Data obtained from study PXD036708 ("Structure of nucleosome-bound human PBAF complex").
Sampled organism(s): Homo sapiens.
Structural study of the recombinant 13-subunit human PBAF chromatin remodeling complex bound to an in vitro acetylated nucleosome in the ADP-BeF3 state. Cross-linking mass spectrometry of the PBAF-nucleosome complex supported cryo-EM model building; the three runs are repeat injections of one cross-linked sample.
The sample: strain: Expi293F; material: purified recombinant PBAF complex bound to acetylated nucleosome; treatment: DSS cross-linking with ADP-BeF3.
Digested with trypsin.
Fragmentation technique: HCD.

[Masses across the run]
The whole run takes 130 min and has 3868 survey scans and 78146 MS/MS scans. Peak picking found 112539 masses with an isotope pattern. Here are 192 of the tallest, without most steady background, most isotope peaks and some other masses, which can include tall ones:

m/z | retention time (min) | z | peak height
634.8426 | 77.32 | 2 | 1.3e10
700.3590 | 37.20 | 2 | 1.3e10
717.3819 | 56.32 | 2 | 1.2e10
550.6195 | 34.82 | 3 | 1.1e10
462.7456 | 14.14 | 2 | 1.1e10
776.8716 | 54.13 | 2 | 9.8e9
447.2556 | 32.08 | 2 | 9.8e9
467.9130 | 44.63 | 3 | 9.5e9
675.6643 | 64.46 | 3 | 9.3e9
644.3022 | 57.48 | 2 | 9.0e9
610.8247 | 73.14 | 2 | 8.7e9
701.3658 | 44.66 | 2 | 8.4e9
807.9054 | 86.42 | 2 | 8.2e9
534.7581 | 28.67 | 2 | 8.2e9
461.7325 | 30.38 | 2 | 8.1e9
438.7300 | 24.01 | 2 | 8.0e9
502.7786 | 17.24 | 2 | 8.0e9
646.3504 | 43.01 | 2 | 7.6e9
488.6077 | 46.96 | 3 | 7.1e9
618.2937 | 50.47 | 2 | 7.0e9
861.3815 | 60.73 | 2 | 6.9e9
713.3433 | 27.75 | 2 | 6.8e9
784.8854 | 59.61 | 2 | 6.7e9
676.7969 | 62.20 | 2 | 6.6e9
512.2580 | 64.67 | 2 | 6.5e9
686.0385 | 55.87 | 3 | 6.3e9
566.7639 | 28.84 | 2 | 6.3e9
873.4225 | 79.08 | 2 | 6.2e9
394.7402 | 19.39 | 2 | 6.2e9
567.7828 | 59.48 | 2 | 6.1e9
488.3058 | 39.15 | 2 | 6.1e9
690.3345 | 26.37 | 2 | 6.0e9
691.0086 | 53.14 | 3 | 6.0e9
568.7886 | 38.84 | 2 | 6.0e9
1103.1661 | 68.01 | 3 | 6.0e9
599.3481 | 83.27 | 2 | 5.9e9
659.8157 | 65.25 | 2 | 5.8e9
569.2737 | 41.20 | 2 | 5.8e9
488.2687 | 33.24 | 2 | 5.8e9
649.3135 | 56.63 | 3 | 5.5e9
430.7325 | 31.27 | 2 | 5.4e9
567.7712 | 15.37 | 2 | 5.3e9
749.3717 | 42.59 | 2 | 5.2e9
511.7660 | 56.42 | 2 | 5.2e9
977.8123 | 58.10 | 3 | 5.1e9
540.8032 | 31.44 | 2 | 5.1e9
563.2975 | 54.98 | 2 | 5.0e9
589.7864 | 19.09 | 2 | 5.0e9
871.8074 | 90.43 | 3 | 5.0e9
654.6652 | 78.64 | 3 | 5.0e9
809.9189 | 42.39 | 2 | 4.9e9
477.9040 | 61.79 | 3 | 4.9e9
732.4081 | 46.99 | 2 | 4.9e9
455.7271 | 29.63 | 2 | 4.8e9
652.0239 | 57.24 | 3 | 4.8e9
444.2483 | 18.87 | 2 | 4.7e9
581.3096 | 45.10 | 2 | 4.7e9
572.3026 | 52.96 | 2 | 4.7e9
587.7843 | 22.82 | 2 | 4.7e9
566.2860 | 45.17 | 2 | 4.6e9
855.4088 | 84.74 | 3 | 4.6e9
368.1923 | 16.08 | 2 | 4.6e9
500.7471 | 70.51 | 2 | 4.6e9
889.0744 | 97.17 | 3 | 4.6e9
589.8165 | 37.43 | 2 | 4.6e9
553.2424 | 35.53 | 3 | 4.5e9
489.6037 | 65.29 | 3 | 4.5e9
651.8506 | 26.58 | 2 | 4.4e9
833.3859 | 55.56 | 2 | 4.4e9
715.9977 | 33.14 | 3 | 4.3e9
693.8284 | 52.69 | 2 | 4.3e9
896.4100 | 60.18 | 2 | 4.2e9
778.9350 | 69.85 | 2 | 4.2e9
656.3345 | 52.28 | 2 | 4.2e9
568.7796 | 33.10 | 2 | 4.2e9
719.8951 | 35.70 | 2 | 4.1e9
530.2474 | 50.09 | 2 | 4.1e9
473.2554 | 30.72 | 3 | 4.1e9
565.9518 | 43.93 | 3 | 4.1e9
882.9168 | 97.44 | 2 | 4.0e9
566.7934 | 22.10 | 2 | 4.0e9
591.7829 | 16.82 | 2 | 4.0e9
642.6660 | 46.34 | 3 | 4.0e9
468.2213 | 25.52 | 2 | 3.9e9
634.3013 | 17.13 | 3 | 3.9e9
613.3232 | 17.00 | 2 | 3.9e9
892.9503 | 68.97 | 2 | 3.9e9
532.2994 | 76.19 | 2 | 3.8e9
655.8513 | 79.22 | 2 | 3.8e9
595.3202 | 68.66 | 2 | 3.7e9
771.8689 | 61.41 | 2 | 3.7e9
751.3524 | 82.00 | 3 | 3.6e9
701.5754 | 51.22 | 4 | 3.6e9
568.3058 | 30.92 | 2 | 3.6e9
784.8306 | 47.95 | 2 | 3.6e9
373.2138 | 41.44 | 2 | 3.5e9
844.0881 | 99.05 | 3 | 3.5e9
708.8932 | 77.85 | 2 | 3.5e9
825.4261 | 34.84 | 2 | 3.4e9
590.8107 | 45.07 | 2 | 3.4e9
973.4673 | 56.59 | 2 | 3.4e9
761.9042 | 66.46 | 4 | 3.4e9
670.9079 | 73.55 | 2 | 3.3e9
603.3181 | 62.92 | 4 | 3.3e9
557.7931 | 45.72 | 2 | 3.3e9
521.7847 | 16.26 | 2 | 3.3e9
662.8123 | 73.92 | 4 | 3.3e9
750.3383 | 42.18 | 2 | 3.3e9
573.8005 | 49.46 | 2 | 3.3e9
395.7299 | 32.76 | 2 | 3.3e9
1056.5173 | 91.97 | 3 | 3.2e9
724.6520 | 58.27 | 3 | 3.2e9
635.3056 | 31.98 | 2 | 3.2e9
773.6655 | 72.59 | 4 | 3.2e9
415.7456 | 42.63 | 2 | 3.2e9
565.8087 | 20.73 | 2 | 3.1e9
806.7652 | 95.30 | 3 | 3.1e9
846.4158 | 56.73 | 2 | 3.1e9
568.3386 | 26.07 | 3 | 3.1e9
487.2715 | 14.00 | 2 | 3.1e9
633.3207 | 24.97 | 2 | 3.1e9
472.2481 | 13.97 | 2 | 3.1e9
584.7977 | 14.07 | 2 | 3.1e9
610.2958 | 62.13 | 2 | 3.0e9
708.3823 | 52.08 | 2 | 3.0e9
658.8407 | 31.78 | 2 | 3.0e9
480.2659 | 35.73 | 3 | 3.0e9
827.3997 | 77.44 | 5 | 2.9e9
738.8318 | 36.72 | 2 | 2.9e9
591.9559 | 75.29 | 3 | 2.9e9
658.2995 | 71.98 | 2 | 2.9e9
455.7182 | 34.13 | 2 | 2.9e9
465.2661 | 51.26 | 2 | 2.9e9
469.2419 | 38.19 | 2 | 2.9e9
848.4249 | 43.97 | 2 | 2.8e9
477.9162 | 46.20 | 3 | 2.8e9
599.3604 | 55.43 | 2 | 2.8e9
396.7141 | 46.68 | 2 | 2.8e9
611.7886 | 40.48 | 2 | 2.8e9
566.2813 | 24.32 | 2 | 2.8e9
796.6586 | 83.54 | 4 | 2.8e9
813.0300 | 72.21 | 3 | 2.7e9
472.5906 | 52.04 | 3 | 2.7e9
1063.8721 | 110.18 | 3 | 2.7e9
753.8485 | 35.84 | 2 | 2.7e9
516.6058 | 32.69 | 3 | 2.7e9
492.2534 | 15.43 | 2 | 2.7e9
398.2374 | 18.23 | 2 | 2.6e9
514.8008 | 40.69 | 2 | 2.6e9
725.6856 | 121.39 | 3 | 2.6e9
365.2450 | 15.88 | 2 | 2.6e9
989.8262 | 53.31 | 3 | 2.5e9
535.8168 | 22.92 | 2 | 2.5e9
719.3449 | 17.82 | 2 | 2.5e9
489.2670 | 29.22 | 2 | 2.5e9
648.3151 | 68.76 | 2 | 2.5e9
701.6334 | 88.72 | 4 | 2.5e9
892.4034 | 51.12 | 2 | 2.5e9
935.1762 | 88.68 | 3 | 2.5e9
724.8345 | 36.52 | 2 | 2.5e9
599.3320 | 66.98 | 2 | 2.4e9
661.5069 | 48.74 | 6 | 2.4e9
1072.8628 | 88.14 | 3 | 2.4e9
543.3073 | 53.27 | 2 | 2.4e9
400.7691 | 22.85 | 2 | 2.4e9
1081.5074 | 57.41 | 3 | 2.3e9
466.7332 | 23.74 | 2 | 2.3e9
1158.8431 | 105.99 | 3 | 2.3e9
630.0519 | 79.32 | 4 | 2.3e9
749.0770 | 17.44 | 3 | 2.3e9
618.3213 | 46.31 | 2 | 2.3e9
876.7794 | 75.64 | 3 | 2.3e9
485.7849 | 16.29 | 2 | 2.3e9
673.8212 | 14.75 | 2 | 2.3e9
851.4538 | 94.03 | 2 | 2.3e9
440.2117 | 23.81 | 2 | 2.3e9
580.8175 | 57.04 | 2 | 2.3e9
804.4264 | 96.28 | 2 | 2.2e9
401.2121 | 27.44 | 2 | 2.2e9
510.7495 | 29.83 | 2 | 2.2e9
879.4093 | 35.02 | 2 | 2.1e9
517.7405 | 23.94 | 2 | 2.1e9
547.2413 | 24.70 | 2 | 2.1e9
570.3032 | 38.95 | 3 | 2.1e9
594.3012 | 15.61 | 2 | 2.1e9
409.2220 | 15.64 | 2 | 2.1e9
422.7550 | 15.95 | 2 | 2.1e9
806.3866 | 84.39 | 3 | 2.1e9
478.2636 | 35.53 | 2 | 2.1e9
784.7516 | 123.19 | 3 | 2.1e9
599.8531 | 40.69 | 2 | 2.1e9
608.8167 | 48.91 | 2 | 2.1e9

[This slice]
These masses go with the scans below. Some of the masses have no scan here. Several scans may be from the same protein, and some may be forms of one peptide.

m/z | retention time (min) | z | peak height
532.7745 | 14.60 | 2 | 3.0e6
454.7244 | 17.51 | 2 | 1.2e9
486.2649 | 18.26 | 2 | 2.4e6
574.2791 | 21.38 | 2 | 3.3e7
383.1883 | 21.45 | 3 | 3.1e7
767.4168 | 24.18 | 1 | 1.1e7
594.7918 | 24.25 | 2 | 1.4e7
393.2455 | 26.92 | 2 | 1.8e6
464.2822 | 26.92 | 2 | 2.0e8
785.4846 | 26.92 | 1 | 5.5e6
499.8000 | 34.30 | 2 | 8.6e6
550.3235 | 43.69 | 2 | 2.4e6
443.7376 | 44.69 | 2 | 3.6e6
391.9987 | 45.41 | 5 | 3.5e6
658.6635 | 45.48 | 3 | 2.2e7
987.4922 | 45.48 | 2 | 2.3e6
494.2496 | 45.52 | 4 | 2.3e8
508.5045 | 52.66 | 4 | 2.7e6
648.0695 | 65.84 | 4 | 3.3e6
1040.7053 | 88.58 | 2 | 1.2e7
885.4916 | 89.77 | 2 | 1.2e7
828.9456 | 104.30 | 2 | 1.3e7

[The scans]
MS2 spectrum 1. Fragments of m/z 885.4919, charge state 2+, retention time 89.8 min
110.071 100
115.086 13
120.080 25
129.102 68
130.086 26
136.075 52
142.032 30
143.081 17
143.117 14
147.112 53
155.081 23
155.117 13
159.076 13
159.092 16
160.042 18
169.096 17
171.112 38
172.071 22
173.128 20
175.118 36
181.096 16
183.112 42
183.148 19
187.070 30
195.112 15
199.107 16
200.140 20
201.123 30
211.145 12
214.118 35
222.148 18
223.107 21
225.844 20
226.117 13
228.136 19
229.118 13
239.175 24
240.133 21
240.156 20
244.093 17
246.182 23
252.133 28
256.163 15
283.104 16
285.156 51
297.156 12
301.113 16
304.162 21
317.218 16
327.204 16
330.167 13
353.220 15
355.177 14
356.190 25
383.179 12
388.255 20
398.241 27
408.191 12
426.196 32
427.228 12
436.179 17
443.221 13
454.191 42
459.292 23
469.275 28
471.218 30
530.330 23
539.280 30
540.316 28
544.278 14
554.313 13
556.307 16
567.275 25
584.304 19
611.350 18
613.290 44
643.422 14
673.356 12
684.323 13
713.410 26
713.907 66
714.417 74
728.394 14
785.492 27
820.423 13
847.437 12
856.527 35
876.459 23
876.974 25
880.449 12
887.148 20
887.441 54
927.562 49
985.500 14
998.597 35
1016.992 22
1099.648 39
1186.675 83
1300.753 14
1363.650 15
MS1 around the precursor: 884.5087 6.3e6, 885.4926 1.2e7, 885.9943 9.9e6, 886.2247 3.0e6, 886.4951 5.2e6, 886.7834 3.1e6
Best hit: IGEGNLSTAAAAALAAAAVK (highly likely, 90%)
Labelled peaks: [(129.102, "y1-H2O"), (130.086, "y1-NH3"), (143.117, "a2"), (147.112, "y1"), (171.112, "b2"), (214.118, "int. AAA"), (244.093, "int. GEG"), (246.182, "y2"), (283.104, "int. EGN-H2O"), (285.156, "int. GNL"), (301.113, "int. EGN"), (317.218, "y3"), (327.204, "int. AAAL"), (388.255, "y4"), (454.191, "b5-NH3"), (459.292, "y5"), (471.218, "b5"), (530.330, "y6"), (556.307, "a6"), (567.275, "b6-NH3"), (584.304, "b6"), (643.422, "y7"), (785.492, "y9"), (856.527, "y10"), (876.974, "p-NH3++"), (927.562, "y11"), (985.500, "b11"), (998.597, "y12"), (1099.648, "y13"), (1186.675, "y14")]

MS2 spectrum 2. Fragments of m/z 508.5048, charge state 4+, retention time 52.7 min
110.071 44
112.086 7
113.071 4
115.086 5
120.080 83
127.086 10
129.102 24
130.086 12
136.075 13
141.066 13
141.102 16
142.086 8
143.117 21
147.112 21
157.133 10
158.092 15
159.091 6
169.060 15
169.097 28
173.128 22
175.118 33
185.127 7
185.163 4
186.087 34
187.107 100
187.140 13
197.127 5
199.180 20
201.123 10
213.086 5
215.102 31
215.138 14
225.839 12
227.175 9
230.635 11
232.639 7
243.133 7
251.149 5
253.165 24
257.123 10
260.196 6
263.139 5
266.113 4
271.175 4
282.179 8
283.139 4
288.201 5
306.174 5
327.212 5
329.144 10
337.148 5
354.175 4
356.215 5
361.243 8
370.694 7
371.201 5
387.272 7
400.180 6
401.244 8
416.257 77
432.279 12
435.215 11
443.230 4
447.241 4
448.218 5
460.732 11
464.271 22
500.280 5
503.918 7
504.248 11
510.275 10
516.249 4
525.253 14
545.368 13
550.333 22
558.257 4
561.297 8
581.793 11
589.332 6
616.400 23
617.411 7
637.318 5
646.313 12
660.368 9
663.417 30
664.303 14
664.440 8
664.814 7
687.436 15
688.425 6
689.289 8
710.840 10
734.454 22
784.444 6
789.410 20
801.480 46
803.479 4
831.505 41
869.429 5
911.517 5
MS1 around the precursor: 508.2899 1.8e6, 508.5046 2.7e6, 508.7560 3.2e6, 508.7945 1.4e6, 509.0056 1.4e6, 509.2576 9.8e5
Best hit: LRH[+57.0215]FEELETIMDRER (about even, 50%); else [+57.0215]-LRHFEELETIMDRER (less likely, 20%)
Labelled peaks, assuming the first: [(110.071, "immonium H"), (112.086, "immonium R-NH3"), (120.080, "immonium F"), (127.086, "b2-NH3++"), (158.092, "y1-NH3"), (175.118, "y1"), (230.635, "y3++"), (232.639, "b3++"), (253.165, "b2-NH3"), (306.174, "b4++"), (370.694, "b5++"), (435.215, "b6++"), (443.230, "y3-NH3"), (447.241, "b3-NH3"), (460.732, "y7++"), (464.271, "b3"), (504.248, "p-NH3++++"), (516.249, "y8-H2O++"), (525.253, "y8++"), (558.257, "y4-NH3"), (581.793, "y9++"), (637.318, "y10-H2O++"), (646.313, "y10++"), (710.840, "y11++"), (869.429, "b6")]

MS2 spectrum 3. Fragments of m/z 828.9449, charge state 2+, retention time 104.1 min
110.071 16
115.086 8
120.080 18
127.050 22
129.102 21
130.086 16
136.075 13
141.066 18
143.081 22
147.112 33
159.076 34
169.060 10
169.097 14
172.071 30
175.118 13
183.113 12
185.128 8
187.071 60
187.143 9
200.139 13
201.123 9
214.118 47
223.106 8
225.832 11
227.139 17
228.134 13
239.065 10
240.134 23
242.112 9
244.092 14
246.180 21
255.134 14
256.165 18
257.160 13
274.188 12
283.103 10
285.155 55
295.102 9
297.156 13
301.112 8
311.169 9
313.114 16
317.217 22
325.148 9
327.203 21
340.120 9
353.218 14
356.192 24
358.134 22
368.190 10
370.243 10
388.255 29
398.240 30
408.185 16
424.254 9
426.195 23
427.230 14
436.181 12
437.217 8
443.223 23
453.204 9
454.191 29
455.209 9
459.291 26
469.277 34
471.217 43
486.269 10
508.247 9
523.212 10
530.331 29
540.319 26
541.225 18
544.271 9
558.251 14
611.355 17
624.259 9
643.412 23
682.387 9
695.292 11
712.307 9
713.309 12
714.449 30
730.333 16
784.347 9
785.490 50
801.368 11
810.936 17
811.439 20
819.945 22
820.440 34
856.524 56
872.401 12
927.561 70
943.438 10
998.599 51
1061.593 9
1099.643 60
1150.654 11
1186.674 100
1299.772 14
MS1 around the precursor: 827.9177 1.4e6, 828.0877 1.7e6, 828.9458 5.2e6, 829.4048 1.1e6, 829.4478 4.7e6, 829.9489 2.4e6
Against scan 1, the neutral mass is about 113.09 Da lighter. Recurring here: that scan's y6, y7, y9, y10, y11, y12, y13 and y14. Moved by the same mass: that scan's b6 to 471.217 (b5 here), b11 to 872.401 (b10 here).
Best hit: GEGNLSTAAAAALAAAAVK (almost certain, 99%)
Labelled peaks: [(115.086, "int. AA-CO"), (129.102, "y1-H2O"), (130.086, "y1-NH3"), (143.081, "int. AA"), (147.112, "y1"), (159.076, "a2"), (169.060, "b2-H2O"), (172.071, "int. GN"), (183.113, "int. LS-H2O"), (185.128, "int. AL"), (187.071, "b2"), (200.139, "int. NL-CO"), (201.123, "int. LS"), (214.118, "int. AAA"), (228.134, "int. NL"), (244.092, "b3"), (246.180, "y2"), (256.165, "int. AAL"), (283.103, "int. EGN-H2O"), (285.155, "int. GNL"), (301.112, "int. EGN"), (317.217, "y3"), (327.203, "int. AAAL"), (358.134, "b4"), (370.243, "y4-H2O"), (388.255, "y4"), (443.223, "a5"), (453.204, "b5-H2O"), (454.191, "b5-NH3"), (459.291, "y5"), (471.217, "b5"), (530.331, "y6"), (541.225, "b6-NH3"), (558.251, "b6"), (643.412, "y7"), (713.309, "b8-NH3"), (714.449, "y8"), (730.333, "b8"), (784.347, "b9-NH3"), (785.490, "y9"), (801.368, "b9"), (819.945, "p-H2O++"), (820.440, "p-NH3++"), (856.524, "y10"), (872.401, "b10"), (927.561, "y11"), (943.438, "b11"), (998.599, "y12"), (1099.643, "y13"), (1186.674, "y14")]

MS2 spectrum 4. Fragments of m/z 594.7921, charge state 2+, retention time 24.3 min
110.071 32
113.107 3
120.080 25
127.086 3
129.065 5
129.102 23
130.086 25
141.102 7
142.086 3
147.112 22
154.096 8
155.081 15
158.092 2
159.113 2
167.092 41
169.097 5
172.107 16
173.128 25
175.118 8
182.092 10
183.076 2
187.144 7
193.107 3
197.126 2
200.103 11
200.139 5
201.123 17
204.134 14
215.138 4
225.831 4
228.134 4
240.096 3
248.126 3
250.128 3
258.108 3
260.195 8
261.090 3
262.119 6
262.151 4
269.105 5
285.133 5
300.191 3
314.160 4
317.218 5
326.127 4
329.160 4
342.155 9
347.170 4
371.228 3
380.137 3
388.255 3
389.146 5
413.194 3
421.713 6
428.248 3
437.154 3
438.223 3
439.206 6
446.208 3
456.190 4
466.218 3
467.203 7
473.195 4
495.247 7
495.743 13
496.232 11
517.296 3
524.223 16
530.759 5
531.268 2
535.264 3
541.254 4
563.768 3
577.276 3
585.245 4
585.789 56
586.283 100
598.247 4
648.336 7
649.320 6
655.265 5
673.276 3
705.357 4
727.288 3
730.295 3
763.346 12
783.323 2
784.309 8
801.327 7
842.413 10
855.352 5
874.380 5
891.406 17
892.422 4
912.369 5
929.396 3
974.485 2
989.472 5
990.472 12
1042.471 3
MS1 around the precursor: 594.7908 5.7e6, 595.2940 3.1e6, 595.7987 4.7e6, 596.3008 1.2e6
Best hit: QAFH[+57.0215]MEQLK (about even, 55%); else QAFHM[+57.0215]EQLK (less likely, 20%)
Labelled peaks, assuming the first: [(110.071, "immonium H"), (120.080, "immonium F"), (129.102, "y1-H2O"), (130.086, "y1-NH3"), (147.112, "y1"), (172.107, "a2"), (182.092, "b2-H2O"), (183.076, "b2-NH3"), (200.103, "b2"), (240.096, "int. EQ-H2O"), (258.108, "int. EQ"), (260.195, "y2"), (261.090, "int. ME"), (262.119, "b4-H2O++"), (314.160, "int. FH[+57.0215]-CO"), (326.127, "int. H[+57.0215]M"), (329.160, "b3-H2O"), (342.155, "int. FH[+57.0215]"), (347.170, "b3"), (371.228, "y3-NH3"), (388.255, "y3"), (389.146, "int. MEQ"), (413.194, "y6-NH3++"), (421.713, "y6++"), (456.190, "b7-H2O++"), (473.195, "int. FH[+57.0215]M"), (495.247, "y7++"), (517.296, "y4"), (524.223, "b4-NH3"), (530.759, "y8++"), (541.254, "b4"), (585.789, "p-H2O++"), (586.283, "p-NH3++"), (648.336, "y5"), (655.265, "b5-NH3"), (783.323, "b6-H2O"), (784.309, "b6-NH3"), (801.327, "b6"), (842.413, "y6"), (912.369, "b7-NH3"), (929.396, "b7"), (989.472, "y7"), (1042.471, "b8")]

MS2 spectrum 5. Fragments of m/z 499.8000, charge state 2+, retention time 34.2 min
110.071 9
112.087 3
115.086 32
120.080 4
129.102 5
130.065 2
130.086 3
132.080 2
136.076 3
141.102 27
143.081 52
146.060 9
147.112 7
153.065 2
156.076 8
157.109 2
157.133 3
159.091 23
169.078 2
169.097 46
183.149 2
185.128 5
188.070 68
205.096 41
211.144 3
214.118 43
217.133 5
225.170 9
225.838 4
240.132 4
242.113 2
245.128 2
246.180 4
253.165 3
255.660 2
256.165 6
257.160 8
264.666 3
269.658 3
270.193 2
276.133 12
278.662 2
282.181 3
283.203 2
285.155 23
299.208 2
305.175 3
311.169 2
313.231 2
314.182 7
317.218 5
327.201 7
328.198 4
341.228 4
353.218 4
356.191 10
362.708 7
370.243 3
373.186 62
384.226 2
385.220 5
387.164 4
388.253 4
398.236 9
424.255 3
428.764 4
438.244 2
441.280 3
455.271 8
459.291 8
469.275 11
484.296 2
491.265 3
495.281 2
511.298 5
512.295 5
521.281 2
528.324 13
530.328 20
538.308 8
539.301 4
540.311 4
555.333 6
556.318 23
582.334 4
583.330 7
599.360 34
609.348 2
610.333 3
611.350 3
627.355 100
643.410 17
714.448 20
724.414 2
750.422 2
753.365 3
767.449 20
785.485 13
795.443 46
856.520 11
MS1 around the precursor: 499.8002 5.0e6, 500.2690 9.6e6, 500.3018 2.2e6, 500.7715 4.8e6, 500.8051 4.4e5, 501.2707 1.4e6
Relative to scan 3, this peptide measures about 658.29 Da lighter. The peaks in common include that scan's y3, y4, y5, y6, y7, y8, y9 and y10. Shifted by that mass: scan 3's b9 to 143.081 (b2 here), b10 to 214.118 (b3 here), b11 to 285.155 (b4 here).
Best hit: AAAAALAAAAVK (almost certain, 99%)
Labelled peaks: [(115.086, "a2"), (129.102, "y1-H2O"), (130.086, "y1-NH3"), (143.081, "b2"), (147.112, "y1"), (214.118, "b3"), (246.180, "y2"), (256.165, "int. AAL"), (257.160, "a4"), (285.155, "b4"), (299.208, "y3-H2O"), (317.218, "y3"), (327.201, "int. AAAL"), (328.198, "a5"), (356.191, "b5"), (370.243, "y4-H2O"), (388.253, "y4"), (428.764, "y10++"), (441.280, "a6"), (459.291, "y5"), (469.275, "b6"), (530.328, "y6"), (540.311, "b7"), (611.350, "b8"), (643.410, "y7"), (714.448, "y8"), (785.485, "y9"), (856.520, "y10")]

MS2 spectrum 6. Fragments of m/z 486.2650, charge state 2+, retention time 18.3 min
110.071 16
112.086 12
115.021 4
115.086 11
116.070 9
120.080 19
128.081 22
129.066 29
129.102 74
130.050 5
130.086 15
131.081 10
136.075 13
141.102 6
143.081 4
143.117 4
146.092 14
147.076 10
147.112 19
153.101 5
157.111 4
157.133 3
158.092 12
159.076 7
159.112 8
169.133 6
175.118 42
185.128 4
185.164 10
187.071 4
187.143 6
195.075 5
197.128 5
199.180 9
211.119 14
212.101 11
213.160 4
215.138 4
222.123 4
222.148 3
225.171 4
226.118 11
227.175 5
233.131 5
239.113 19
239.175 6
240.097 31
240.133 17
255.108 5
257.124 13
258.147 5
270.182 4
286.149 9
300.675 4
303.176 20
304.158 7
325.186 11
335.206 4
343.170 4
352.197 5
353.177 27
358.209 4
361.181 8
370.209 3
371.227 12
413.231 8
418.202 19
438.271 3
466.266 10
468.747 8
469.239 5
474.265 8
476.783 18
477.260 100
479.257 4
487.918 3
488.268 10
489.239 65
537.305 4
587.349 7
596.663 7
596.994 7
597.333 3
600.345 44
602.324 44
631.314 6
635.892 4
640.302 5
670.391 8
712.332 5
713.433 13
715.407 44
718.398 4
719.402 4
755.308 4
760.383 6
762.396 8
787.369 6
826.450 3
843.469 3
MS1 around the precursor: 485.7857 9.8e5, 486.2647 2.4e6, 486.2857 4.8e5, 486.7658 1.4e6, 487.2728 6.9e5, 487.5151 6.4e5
Best hit: QQLLADRQ (almost certain, 99%)
Labelled peaks: [(112.086, "immonium R-NH3"), (129.066, "y1-H2O"), (130.050, "y1-NH3"), (147.076, "y1"), (239.113, "b2-H2O"), (240.097, "b2-NH3"), (257.124, "b2"), (286.149, "y2-NH3"), (303.176, "y2"), (343.170, "int. ADR"), (352.197, "b3-H2O"), (353.177, "b3-NH3"), (358.209, "y6++"), (370.209, "b3"), (413.231, "b7++"), (418.202, "y3"), (466.266, "b4-NH3"), (477.260, "p-H2O++"), (489.239, "y4"), (537.305, "b5-NH3"), (602.324, "y5"), (715.407, "y6"), (843.469, "y7")]

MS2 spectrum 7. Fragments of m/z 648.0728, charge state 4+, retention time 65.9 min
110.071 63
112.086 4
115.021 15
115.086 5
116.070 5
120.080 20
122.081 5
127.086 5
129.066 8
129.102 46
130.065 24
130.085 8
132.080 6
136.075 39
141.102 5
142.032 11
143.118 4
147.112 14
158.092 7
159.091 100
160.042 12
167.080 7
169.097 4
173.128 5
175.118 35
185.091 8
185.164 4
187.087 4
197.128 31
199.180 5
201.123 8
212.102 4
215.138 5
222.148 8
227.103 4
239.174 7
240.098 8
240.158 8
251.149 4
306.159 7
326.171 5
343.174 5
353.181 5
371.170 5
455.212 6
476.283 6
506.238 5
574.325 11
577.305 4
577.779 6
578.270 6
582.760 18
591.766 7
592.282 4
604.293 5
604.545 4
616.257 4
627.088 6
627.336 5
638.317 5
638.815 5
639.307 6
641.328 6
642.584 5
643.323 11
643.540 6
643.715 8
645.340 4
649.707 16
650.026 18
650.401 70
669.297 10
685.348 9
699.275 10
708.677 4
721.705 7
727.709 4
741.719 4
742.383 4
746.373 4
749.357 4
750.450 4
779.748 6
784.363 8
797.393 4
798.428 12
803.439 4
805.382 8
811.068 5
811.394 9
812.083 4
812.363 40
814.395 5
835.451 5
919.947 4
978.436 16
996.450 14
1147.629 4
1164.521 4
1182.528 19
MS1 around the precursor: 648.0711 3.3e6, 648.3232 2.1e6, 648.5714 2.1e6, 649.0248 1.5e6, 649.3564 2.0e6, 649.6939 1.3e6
Best hit: QQLLADRQAFHMEQ[-17.0265]LKYAEMR (less likely, 10%); else QQLLADRQ[-17.0265]AFHMEQLKYAEMR (less likely, 10%); else QQ[-17.0265]LLADRQAFHMEQLKYAEMR (less likely, 10%)
Labelled peaks, assuming the first: [(110.071, "immonium H"), (112.086, "immonium R-NH3"), (120.080, "immonium F"), (136.075, "immonium Y"), (158.092, "y1-NH3"), (175.118, "y1"), (240.098, "b2-NH3"), (306.159, "y2"), (353.181, "b3-NH3"), (506.238, "y4"), (577.305, "b10-H2O++"), (669.297, "y5"), (797.393, "y6")]

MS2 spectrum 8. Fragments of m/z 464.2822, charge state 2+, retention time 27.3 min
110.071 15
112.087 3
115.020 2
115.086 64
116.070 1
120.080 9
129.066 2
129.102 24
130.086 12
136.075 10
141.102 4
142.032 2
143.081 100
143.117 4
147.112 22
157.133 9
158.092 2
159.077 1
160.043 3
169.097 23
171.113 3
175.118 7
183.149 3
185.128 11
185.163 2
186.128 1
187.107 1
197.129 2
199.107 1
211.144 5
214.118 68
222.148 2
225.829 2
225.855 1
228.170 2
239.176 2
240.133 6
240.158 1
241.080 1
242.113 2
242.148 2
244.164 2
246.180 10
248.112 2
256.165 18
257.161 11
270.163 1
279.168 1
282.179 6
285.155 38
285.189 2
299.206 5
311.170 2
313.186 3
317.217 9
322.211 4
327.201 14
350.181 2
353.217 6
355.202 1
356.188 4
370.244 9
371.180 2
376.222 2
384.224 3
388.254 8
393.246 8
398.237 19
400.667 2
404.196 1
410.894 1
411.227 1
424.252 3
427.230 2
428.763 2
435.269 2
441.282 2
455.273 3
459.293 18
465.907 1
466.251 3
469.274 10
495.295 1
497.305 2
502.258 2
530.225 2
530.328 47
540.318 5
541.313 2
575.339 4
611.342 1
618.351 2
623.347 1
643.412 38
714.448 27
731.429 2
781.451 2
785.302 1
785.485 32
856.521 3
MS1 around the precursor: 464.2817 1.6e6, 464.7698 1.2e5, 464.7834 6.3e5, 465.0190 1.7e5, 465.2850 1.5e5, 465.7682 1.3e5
Relative to scan 5, this peptide measures about 71.04 Da lighter. The peaks in common include scan 5's y4, y5, y6, y7, y8, y9, y10 and y10++. Shifted by that mass: scan 5's b6 to 398.237 (b5 here), b7 to 469.274 (b6 here), b8 to 540.318 (b7 here).
Best hit: AAAALAAAAVK (almost certain, 99%)
Labelled peaks: [(115.086, "a2"), (129.102, "y1-H2O"), (130.086, "y1-NH3"), (143.081, "b2"), (143.117, "int. AV-CO"), (147.112, "y1"), (157.133, "int. AL-CO"), (171.113, "int. AV"), (185.128, "int. AL"), (214.118, "b3"), (228.170, "y2-H2O"), (242.148, "int. AAV"), (246.180, "y2"), (256.165, "int. AAL"), (257.161, "a4"), (285.155, "b4"), (299.206, "y3-H2O"), (313.186, "int. AAAV"), (317.217, "y3"), (322.211, "y7++"), (327.201, "int. AAAL"), (370.244, "y4-H2O"), (388.254, "y4"), (393.246, "y9++"), (398.237, "b5"), (428.763, "y10++"), (441.282, "a6"), (455.273, "p-H2O++"), (459.293, "y5"), (469.274, "b6"), (530.328, "y6"), (540.318, "b7"), (643.412, "y7"), (714.448, "y8"), (781.451, "b10"), (785.485, "y9"), (856.521, "y10")]

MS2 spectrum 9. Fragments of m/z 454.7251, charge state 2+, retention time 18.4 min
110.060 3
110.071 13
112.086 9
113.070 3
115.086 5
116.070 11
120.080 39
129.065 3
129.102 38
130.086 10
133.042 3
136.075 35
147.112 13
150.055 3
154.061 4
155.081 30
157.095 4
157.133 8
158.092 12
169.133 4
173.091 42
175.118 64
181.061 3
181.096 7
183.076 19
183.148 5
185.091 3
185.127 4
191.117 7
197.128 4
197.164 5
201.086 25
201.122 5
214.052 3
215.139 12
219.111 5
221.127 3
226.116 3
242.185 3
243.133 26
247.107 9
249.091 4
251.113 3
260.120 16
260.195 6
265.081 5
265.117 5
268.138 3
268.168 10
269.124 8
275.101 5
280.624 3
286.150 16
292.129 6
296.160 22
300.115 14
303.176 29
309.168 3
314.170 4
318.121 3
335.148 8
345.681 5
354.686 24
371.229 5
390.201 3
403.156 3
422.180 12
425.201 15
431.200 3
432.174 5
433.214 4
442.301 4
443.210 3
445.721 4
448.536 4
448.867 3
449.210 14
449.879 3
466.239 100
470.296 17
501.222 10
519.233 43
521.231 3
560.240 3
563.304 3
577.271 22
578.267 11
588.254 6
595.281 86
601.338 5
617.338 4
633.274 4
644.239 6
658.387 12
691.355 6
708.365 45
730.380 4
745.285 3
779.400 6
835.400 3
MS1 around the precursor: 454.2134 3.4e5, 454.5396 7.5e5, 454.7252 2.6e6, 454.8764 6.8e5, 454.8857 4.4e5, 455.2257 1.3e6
Best hit: EALEYQR (almost certain, 99%)
Labelled peaks: [(112.086, "immonium R-NH3"), (136.075, "immonium Y"), (157.133, "int. AL-CO"), (158.092, "y1-NH3"), (173.091, "a2"), (175.118, "y1"), (183.076, "b2-H2O"), (185.127, "int. AL"), (201.086, "b2"), (215.139, "int. LE-CO"), (243.133, "int. LE"), (286.150, "y2-NH3"), (292.129, "int. YQ"), (296.160, "b3-H2O"), (303.176, "y2"), (314.170, "b3"), (345.681, "y5-H2O++"), (354.686, "y5++"), (390.201, "y6++"), (425.201, "b4-H2O"), (443.210, "b4"), (445.721, "p-H2O++"), (449.210, "y3-NH3"), (466.239, "y3"), (577.271, "y4-H2O"), (595.281, "y4"), (708.365, "y5"), (779.400, "y6")]

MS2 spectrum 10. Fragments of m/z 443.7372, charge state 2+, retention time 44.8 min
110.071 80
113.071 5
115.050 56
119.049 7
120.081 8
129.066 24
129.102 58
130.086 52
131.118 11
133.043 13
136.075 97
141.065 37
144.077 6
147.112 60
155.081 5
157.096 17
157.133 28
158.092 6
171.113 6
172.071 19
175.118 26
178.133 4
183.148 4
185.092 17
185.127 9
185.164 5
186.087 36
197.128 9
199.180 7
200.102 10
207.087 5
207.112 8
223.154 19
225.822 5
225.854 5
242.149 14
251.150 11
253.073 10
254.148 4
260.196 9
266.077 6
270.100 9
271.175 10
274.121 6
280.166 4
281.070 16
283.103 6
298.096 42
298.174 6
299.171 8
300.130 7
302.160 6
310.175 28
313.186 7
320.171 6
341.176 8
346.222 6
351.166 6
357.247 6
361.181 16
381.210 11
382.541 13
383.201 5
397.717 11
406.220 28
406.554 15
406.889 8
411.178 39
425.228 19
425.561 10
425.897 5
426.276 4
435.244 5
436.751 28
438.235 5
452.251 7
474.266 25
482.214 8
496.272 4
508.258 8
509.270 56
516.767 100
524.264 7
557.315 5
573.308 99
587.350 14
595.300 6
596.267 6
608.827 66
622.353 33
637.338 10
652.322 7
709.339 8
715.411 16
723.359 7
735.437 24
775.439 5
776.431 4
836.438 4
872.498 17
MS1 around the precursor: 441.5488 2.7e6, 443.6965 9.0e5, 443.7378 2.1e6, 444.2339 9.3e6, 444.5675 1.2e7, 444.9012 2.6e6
Best hit: [+43.0058]-QQLLADR (about even, 40%)
Labelled peaks: [(144.077, "a1"), (158.092, "y1-NH3"), (172.071, "b1"), (175.118, "y1"), (283.103, "b2-NH3"), (300.130, "b2"), (361.181, "y3"), (474.266, "y4"), (509.270, "b4-NH3"), (587.350, "y5"), (715.411, "y6")]

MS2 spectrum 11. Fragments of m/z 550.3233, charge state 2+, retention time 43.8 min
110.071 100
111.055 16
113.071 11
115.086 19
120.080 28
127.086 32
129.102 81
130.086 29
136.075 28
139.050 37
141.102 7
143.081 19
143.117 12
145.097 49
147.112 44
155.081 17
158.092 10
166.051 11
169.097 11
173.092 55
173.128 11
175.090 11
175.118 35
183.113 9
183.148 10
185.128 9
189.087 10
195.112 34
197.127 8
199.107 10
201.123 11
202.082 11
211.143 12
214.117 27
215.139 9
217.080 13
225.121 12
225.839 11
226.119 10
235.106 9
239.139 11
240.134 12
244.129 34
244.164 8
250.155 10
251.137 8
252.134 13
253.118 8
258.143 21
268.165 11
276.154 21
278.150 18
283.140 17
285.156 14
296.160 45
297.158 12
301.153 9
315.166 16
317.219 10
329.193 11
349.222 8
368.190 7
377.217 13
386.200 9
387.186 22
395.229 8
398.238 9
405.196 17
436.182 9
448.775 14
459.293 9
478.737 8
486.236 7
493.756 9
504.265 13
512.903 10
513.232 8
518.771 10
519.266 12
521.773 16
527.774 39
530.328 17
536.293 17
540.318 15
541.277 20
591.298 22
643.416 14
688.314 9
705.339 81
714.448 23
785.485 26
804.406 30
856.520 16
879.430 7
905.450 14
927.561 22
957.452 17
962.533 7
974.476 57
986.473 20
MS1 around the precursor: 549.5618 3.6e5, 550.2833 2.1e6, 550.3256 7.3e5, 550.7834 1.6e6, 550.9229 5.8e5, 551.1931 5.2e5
Relative to scan 5, the neutral mass is about 101.05 Da heavier. The peaks in common include scan 5's y1, y3, y5, y6, y7, y8, y9 and y10. Moved by the same mass: scan 5's b2 to 244.129 (b3 here), b3 to 315.166 (b4 here), b4 to 386.200 (b5 here).
Best hit: TAAAAALAAAAVK (almost certain, 99%)
Labelled peaks: [(129.102, "y1-H2O"), (130.086, "y1-NH3"), (145.097, "a2"), (147.112, "y1"), (155.081, "b2-H2O"), (173.092, "b2"), (214.117, "int. AAA"), (226.119, "b3-H2O"), (244.129, "b3"), (285.156, "int. AAAA"), (297.158, "b4-H2O"), (315.166, "b4"), (317.219, "y3"), (368.190, "b5-H2O"), (386.200, "b5"), (459.293, "y5"), (530.328, "y6"), (643.416, "y7"), (714.448, "y8"), (785.485, "y9"), (856.520, "y10"), (927.561, "y11")]

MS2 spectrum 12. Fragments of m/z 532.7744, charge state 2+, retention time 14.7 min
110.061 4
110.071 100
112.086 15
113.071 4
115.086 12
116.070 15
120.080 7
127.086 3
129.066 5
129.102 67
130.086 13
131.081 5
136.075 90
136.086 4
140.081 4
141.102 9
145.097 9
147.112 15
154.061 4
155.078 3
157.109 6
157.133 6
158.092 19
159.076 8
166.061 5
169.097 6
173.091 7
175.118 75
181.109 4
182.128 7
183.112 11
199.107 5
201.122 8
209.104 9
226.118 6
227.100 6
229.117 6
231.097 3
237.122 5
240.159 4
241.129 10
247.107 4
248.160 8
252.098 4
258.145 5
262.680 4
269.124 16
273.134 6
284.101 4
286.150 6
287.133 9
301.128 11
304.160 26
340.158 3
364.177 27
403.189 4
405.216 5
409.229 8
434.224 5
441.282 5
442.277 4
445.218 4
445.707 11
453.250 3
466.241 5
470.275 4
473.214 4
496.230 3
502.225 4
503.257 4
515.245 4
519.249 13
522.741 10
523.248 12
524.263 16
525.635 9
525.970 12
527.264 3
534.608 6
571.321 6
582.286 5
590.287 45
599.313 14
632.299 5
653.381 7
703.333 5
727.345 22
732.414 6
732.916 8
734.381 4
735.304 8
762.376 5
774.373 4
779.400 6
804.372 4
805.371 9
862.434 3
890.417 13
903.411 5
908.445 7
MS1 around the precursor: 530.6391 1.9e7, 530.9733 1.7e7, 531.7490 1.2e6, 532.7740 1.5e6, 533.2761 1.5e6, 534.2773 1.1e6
Compared with scan 9, this peptide measures about 156.10 Da heavier. Shared peaks include scan 9's y1, y3 and y6. Moved by the same mass: scan 9's b3 to 470.275 (b4 here), b4 to 599.313 (b5 here).
Best hit: REALEYQR (almost certain, 99%)
Labelled peaks: [(112.086, "immonium R-NH3"), (136.075, "immonium Y"), (157.109, "y1-H2O"), (158.092, "y1-NH3"), (175.118, "y1"), (269.124, "b2-NH3"), (286.150, "b2"), (340.158, "b3-NH3"), (442.277, "a4"), (466.241, "y3"), (470.275, "b4"), (524.263, "p-NH3++"), (571.321, "a5"), (582.286, "b5-NH3"), (599.313, "b5"), (734.381, "a6"), (762.376, "b6"), (779.400, "y6"), (908.445, "y7")]

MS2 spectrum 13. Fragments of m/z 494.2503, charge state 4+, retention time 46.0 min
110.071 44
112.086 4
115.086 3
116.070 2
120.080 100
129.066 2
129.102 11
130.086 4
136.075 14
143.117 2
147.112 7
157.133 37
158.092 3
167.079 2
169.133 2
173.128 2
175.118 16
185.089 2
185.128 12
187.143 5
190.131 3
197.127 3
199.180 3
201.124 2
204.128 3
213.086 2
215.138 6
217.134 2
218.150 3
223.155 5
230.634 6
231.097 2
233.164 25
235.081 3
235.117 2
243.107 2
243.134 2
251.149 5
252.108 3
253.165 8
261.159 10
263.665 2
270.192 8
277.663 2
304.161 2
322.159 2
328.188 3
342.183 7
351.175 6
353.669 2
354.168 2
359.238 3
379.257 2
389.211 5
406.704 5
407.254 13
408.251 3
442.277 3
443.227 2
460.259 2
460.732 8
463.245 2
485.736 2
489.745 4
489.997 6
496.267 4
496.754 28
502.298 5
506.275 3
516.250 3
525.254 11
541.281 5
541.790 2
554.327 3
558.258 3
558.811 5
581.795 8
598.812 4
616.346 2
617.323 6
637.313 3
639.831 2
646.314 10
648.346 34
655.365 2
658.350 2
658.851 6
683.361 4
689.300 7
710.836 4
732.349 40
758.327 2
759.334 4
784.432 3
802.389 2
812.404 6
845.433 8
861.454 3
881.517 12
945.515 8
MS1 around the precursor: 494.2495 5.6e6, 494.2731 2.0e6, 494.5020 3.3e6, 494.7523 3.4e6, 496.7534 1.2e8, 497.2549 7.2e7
Best hit: LRHFEELETIMDRER (almost certain, 99%)
Labelled peaks: [(110.071, "immonium H"), (112.086, "immonium R-NH3"), (120.080, "immonium F"), (158.092, "y1-NH3"), (175.118, "y1"), (187.143, "int. TI-CO"), (197.127, "int. TI-H2O"), (204.128, "b3++"), (213.086, "int. ET-H2O"), (215.138, "int. TI"), (230.634, "y3++"), (231.097, "int. ET"), (243.134, "int. EL"), (253.165, "b2-NH3"), (270.192, "b2"), (277.663, "b4++"), (304.161, "y2"), (342.183, "b5++"), (353.669, "y5++"), (379.257, "a3"), (406.704, "b6++"), (407.254, "b3"), (460.259, "y3"), (460.732, "y7++"), (463.245, "b7++"), (489.745, "p-H2O++++"), (489.997, "p-NH3++++"), (516.250, "y8-H2O++"), (525.254, "y8++"), (558.258, "y4-NH3"), (581.795, "y9++"), (637.313, "y10-H2O++"), (646.314, "y10++"), (655.365, "a5"), (683.361, "b5"), (689.300, "y5-NH3"), (710.836, "y11++"), (802.389, "y6-NH3"), (812.404, "b6")]

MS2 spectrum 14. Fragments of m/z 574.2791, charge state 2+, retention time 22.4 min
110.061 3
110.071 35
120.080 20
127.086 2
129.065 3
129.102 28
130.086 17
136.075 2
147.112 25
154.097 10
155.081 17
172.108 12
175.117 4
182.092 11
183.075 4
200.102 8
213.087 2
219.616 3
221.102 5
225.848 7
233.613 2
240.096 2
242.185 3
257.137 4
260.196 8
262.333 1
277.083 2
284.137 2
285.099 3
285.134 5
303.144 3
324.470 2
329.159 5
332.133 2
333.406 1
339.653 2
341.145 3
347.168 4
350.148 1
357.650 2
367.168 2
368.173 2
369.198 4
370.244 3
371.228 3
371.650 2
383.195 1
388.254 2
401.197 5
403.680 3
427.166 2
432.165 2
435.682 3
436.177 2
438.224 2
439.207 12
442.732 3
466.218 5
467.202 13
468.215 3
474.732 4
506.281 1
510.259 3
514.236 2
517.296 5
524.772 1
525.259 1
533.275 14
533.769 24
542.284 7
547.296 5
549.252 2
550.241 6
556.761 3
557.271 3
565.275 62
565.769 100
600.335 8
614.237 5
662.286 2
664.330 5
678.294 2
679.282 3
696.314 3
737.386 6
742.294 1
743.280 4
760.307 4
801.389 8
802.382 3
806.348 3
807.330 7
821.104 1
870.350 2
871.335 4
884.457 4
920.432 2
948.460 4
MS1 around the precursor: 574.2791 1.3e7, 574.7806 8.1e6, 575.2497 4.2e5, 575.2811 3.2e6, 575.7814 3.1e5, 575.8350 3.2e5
Best hit: QAFHM[+15.9949]EQLK (almost certain, 99%)
Labelled peaks: [(110.071, "immonium H"), (120.080, "immonium F"), (129.102, "y1-H2O"), (130.086, "y1-NH3"), (147.112, "y1"), (172.108, "a2"), (182.092, "b2-H2O"), (183.075, "b2-NH3"), (200.102, "b2"), (233.613, "b4-H2O++"), (242.185, "y2-H2O"), (257.137, "int. FH-CO"), (260.196, "y2"), (277.083, "int. M[+15.9949]E"), (285.099, "int. HM[+15.9949]"), (285.134, "int. FH"), (329.159, "b3-H2O"), (347.168, "b3"), (369.198, "y6-CH4SO++"), (370.244, "y3-H2O"), (371.228, "y3-NH3"), (371.650, "b6-H2O++"), (388.254, "y3"), (401.197, "y6++"), (432.165, "int. FHM[+15.9949]"), (435.682, "b7-H2O++"), (442.732, "y7-CH4SO++"), (466.218, "b4-H2O"), (467.202, "b4-NH3"), (474.732, "y7++"), (517.296, "y4"), (542.284, "p-CH4SO++"), (565.275, "p-H2O++"), (565.769, "p-NH3++"), (600.335, "y5-CH4SO"), (614.237, "b5-NH3"), (664.330, "y5"), (737.386, "y6-CH4SO"), (742.294, "b6-H2O"), (743.280, "b6-NH3"), (760.307, "b6"), (801.389, "y6"), (870.350, "b7-H2O"), (871.335, "b7-NH3"), (884.457, "y7-CH4SO"), (948.460, "y7")]

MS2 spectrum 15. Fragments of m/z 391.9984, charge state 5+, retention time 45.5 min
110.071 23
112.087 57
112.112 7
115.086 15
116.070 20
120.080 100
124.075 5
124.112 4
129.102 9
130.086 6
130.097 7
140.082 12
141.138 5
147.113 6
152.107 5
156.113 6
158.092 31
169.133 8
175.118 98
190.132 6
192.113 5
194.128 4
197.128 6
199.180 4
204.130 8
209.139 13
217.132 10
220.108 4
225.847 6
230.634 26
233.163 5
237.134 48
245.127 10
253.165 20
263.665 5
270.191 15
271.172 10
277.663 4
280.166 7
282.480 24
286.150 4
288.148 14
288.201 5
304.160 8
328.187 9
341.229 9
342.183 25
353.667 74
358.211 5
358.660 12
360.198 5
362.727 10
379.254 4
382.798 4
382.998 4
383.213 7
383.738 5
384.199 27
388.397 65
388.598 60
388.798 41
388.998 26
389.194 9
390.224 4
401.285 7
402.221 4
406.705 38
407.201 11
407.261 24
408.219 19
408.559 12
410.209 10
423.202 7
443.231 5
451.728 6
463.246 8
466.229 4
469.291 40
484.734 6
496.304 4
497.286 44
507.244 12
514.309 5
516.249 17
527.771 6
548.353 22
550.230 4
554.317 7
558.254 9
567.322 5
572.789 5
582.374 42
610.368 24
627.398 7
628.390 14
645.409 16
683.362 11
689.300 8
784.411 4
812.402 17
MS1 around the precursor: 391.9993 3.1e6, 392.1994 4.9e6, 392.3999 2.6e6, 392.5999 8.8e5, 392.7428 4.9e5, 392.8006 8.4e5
Relative to scan 13, this peptide measures about 18.02 Da lighter. Recurring here: that scan's b5++, b6, b6++, b7++, y1, y2, y3++ and y5++. Moved by the same mass, divided by the ion's charge: that scan's y7++ to 451.728, y8++ to 516.249, y9++ to 572.789.
Best hit: LRHFEELET[-18.0106]IMDRER (highly likely, 90%)
Labelled peaks: [(110.071, "immonium H"), (112.087, "immonium R-NH3"), (120.080, "immonium F"), (158.092, "y1-NH3"), (169.133, "int. T[-18.0106]I-CO"), (175.118, "y1"), (197.128, "int. T[-18.0106]I"), (204.130, "b3++"), (230.634, "y3++"), (253.165, "b2-NH3"), (270.191, "b2"), (277.663, "b4++"), (286.150, "y2-H2O"), (288.148, "y4++"), (304.160, "y2"), (342.183, "b5++"), (353.667, "y5++"), (379.254, "a3"), (388.397, "p-H2O^5"), (388.598, "p-NH3^5"), (388.798, "p-NH3^5 M+1"), (388.998, "p-NH3^5 M+2"), (390.224, "b3-NH3"), (406.705, "b6++"), (410.209, "y6++"), (443.231, "y3-NH3"), (451.728, "y7++"), (463.246, "b7++"), (507.244, "y8-H2O++"), (516.249, "y8++"), (527.771, "b8++"), (554.317, "b4"), (572.789, "y9++"), (683.362, "b5"), (689.300, "y5-NH3"), (784.411, "a6"), (812.402, "b6")]

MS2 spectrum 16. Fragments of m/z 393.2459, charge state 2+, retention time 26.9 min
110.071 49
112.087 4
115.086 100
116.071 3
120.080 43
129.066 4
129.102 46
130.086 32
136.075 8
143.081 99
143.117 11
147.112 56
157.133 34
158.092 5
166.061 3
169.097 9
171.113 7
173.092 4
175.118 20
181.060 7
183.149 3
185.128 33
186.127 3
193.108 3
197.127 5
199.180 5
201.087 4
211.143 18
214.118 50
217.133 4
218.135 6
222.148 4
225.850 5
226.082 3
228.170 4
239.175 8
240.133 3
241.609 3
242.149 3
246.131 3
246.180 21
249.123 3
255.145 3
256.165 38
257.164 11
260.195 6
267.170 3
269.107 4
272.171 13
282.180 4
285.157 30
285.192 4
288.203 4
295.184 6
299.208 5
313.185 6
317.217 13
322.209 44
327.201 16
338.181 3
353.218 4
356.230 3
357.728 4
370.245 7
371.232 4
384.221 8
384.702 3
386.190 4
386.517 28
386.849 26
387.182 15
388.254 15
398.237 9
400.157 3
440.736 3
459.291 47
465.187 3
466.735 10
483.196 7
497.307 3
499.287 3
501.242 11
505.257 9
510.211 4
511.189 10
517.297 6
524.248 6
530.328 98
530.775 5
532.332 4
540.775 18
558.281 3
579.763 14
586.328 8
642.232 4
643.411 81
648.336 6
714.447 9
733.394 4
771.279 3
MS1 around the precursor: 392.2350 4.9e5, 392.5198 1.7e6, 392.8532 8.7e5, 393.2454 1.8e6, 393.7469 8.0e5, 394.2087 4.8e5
Compared with scan 8, this peptide measures about 142.07 Da lighter. The two peak together, so the shorter may have broken off the longer in the ion source. Shared peaks include that scan's y2, y3, y4, y5, y6, y7, y7++ and y8. Shifted by that mass, divided by the ion's charge: scan 8's b5 to 256.165 (b3 here), b6 to 327.201 (b4 here), b7 to 398.237 (b5 here), y10++ to 357.728 (y8++ here).
Best hit: AALAAAAVK (almost certain, 99%)
Labelled peaks: [(115.086, "a2"), (129.102, "y1-H2O"), (130.086, "y1-NH3"), (143.081, "b2"), (143.117, "int. AV-CO"), (147.112, "y1"), (157.133, "int. AL-CO"), (171.113, "int. AV"), (185.128, "int. AL"), (214.118, "int. AAA"), (228.170, "a3"), (242.149, "int. AAV"), (246.180, "y2"), (256.165, "b3"), (285.157, "int. AAAA"), (299.208, "y3-H2O"), (313.185, "int. AAAV"), (317.217, "y3"), (322.209, "y7++"), (327.201, "b4"), (357.728, "y8++"), (370.245, "y4-H2O"), (388.254, "y4"), (398.237, "b5"), (459.291, "y5"), (530.328, "y6"), (643.411, "y7"), (714.447, "y8")]

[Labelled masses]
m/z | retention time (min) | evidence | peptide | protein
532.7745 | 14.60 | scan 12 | REALEYQR | SMARCC2
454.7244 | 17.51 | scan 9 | EALEYQR | SMARCC2
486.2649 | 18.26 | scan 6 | QQLLADRQ | SMARCC2
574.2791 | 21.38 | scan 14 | QAFHM[+15.9949]EQLK | SMARCC2
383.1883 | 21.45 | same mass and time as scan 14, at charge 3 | QAFHM[+15.9949]EQLK | SMARCC2
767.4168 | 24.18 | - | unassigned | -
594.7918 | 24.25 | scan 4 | QAFH[+57.0215]MEQLK (uncertain) | SMARCC2, if the peptide is right
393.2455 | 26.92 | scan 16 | AALAAAAVK | SMARCC2
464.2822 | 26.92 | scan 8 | AAAALAAAAVK | SMARCC2
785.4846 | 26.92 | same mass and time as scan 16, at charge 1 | AALAAAAVK | SMARCC2
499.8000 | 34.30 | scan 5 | AAAAALAAAAVK | SMARCC2
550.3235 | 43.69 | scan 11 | TAAAAALAAAAVK | SMARCC2
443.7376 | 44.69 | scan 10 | [+43.0058]-QQLLADR (only a guess) | SMARCC2, if the peptide is right
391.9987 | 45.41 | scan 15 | LRHFEELET[-18.0106]IMDRER | SMARCC2
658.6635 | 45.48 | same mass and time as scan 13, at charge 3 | LRHFEELETIMDRER | SMARCC2
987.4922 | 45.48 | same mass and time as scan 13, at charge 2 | LRHFEELETIMDRER | SMARCC2
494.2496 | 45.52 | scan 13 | LRHFEELETIMDRER | SMARCC2
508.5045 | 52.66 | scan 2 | LRH[+57.0215]FEELETIMDRER (uncertain) | SMARCC2, if the peptide is right
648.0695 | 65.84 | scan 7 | QQLLADRQAFHMEQ[-17.0265]LKYAEMR (only a guess) | SMARCC2, if the peptide is right
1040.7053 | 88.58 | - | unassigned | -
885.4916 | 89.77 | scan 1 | IGEGNLSTAAAAALAAAAVK | SMARCC2
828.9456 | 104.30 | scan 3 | GEGNLSTAAAAALAAAAVK | SMARCC2

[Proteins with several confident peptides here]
- Scans 1, 3, 5, 6, 8, 9, 11, 12, 13, 14, 15 and 16: 11 peptides of SWI/SNF complex subunit SMARCC2 (SMARCC2, Q8TAQ2). These scans cover residues 853-872 and 903-940 of its 1214 residues. Scans 2, 4, 7 and 10 may belong here too.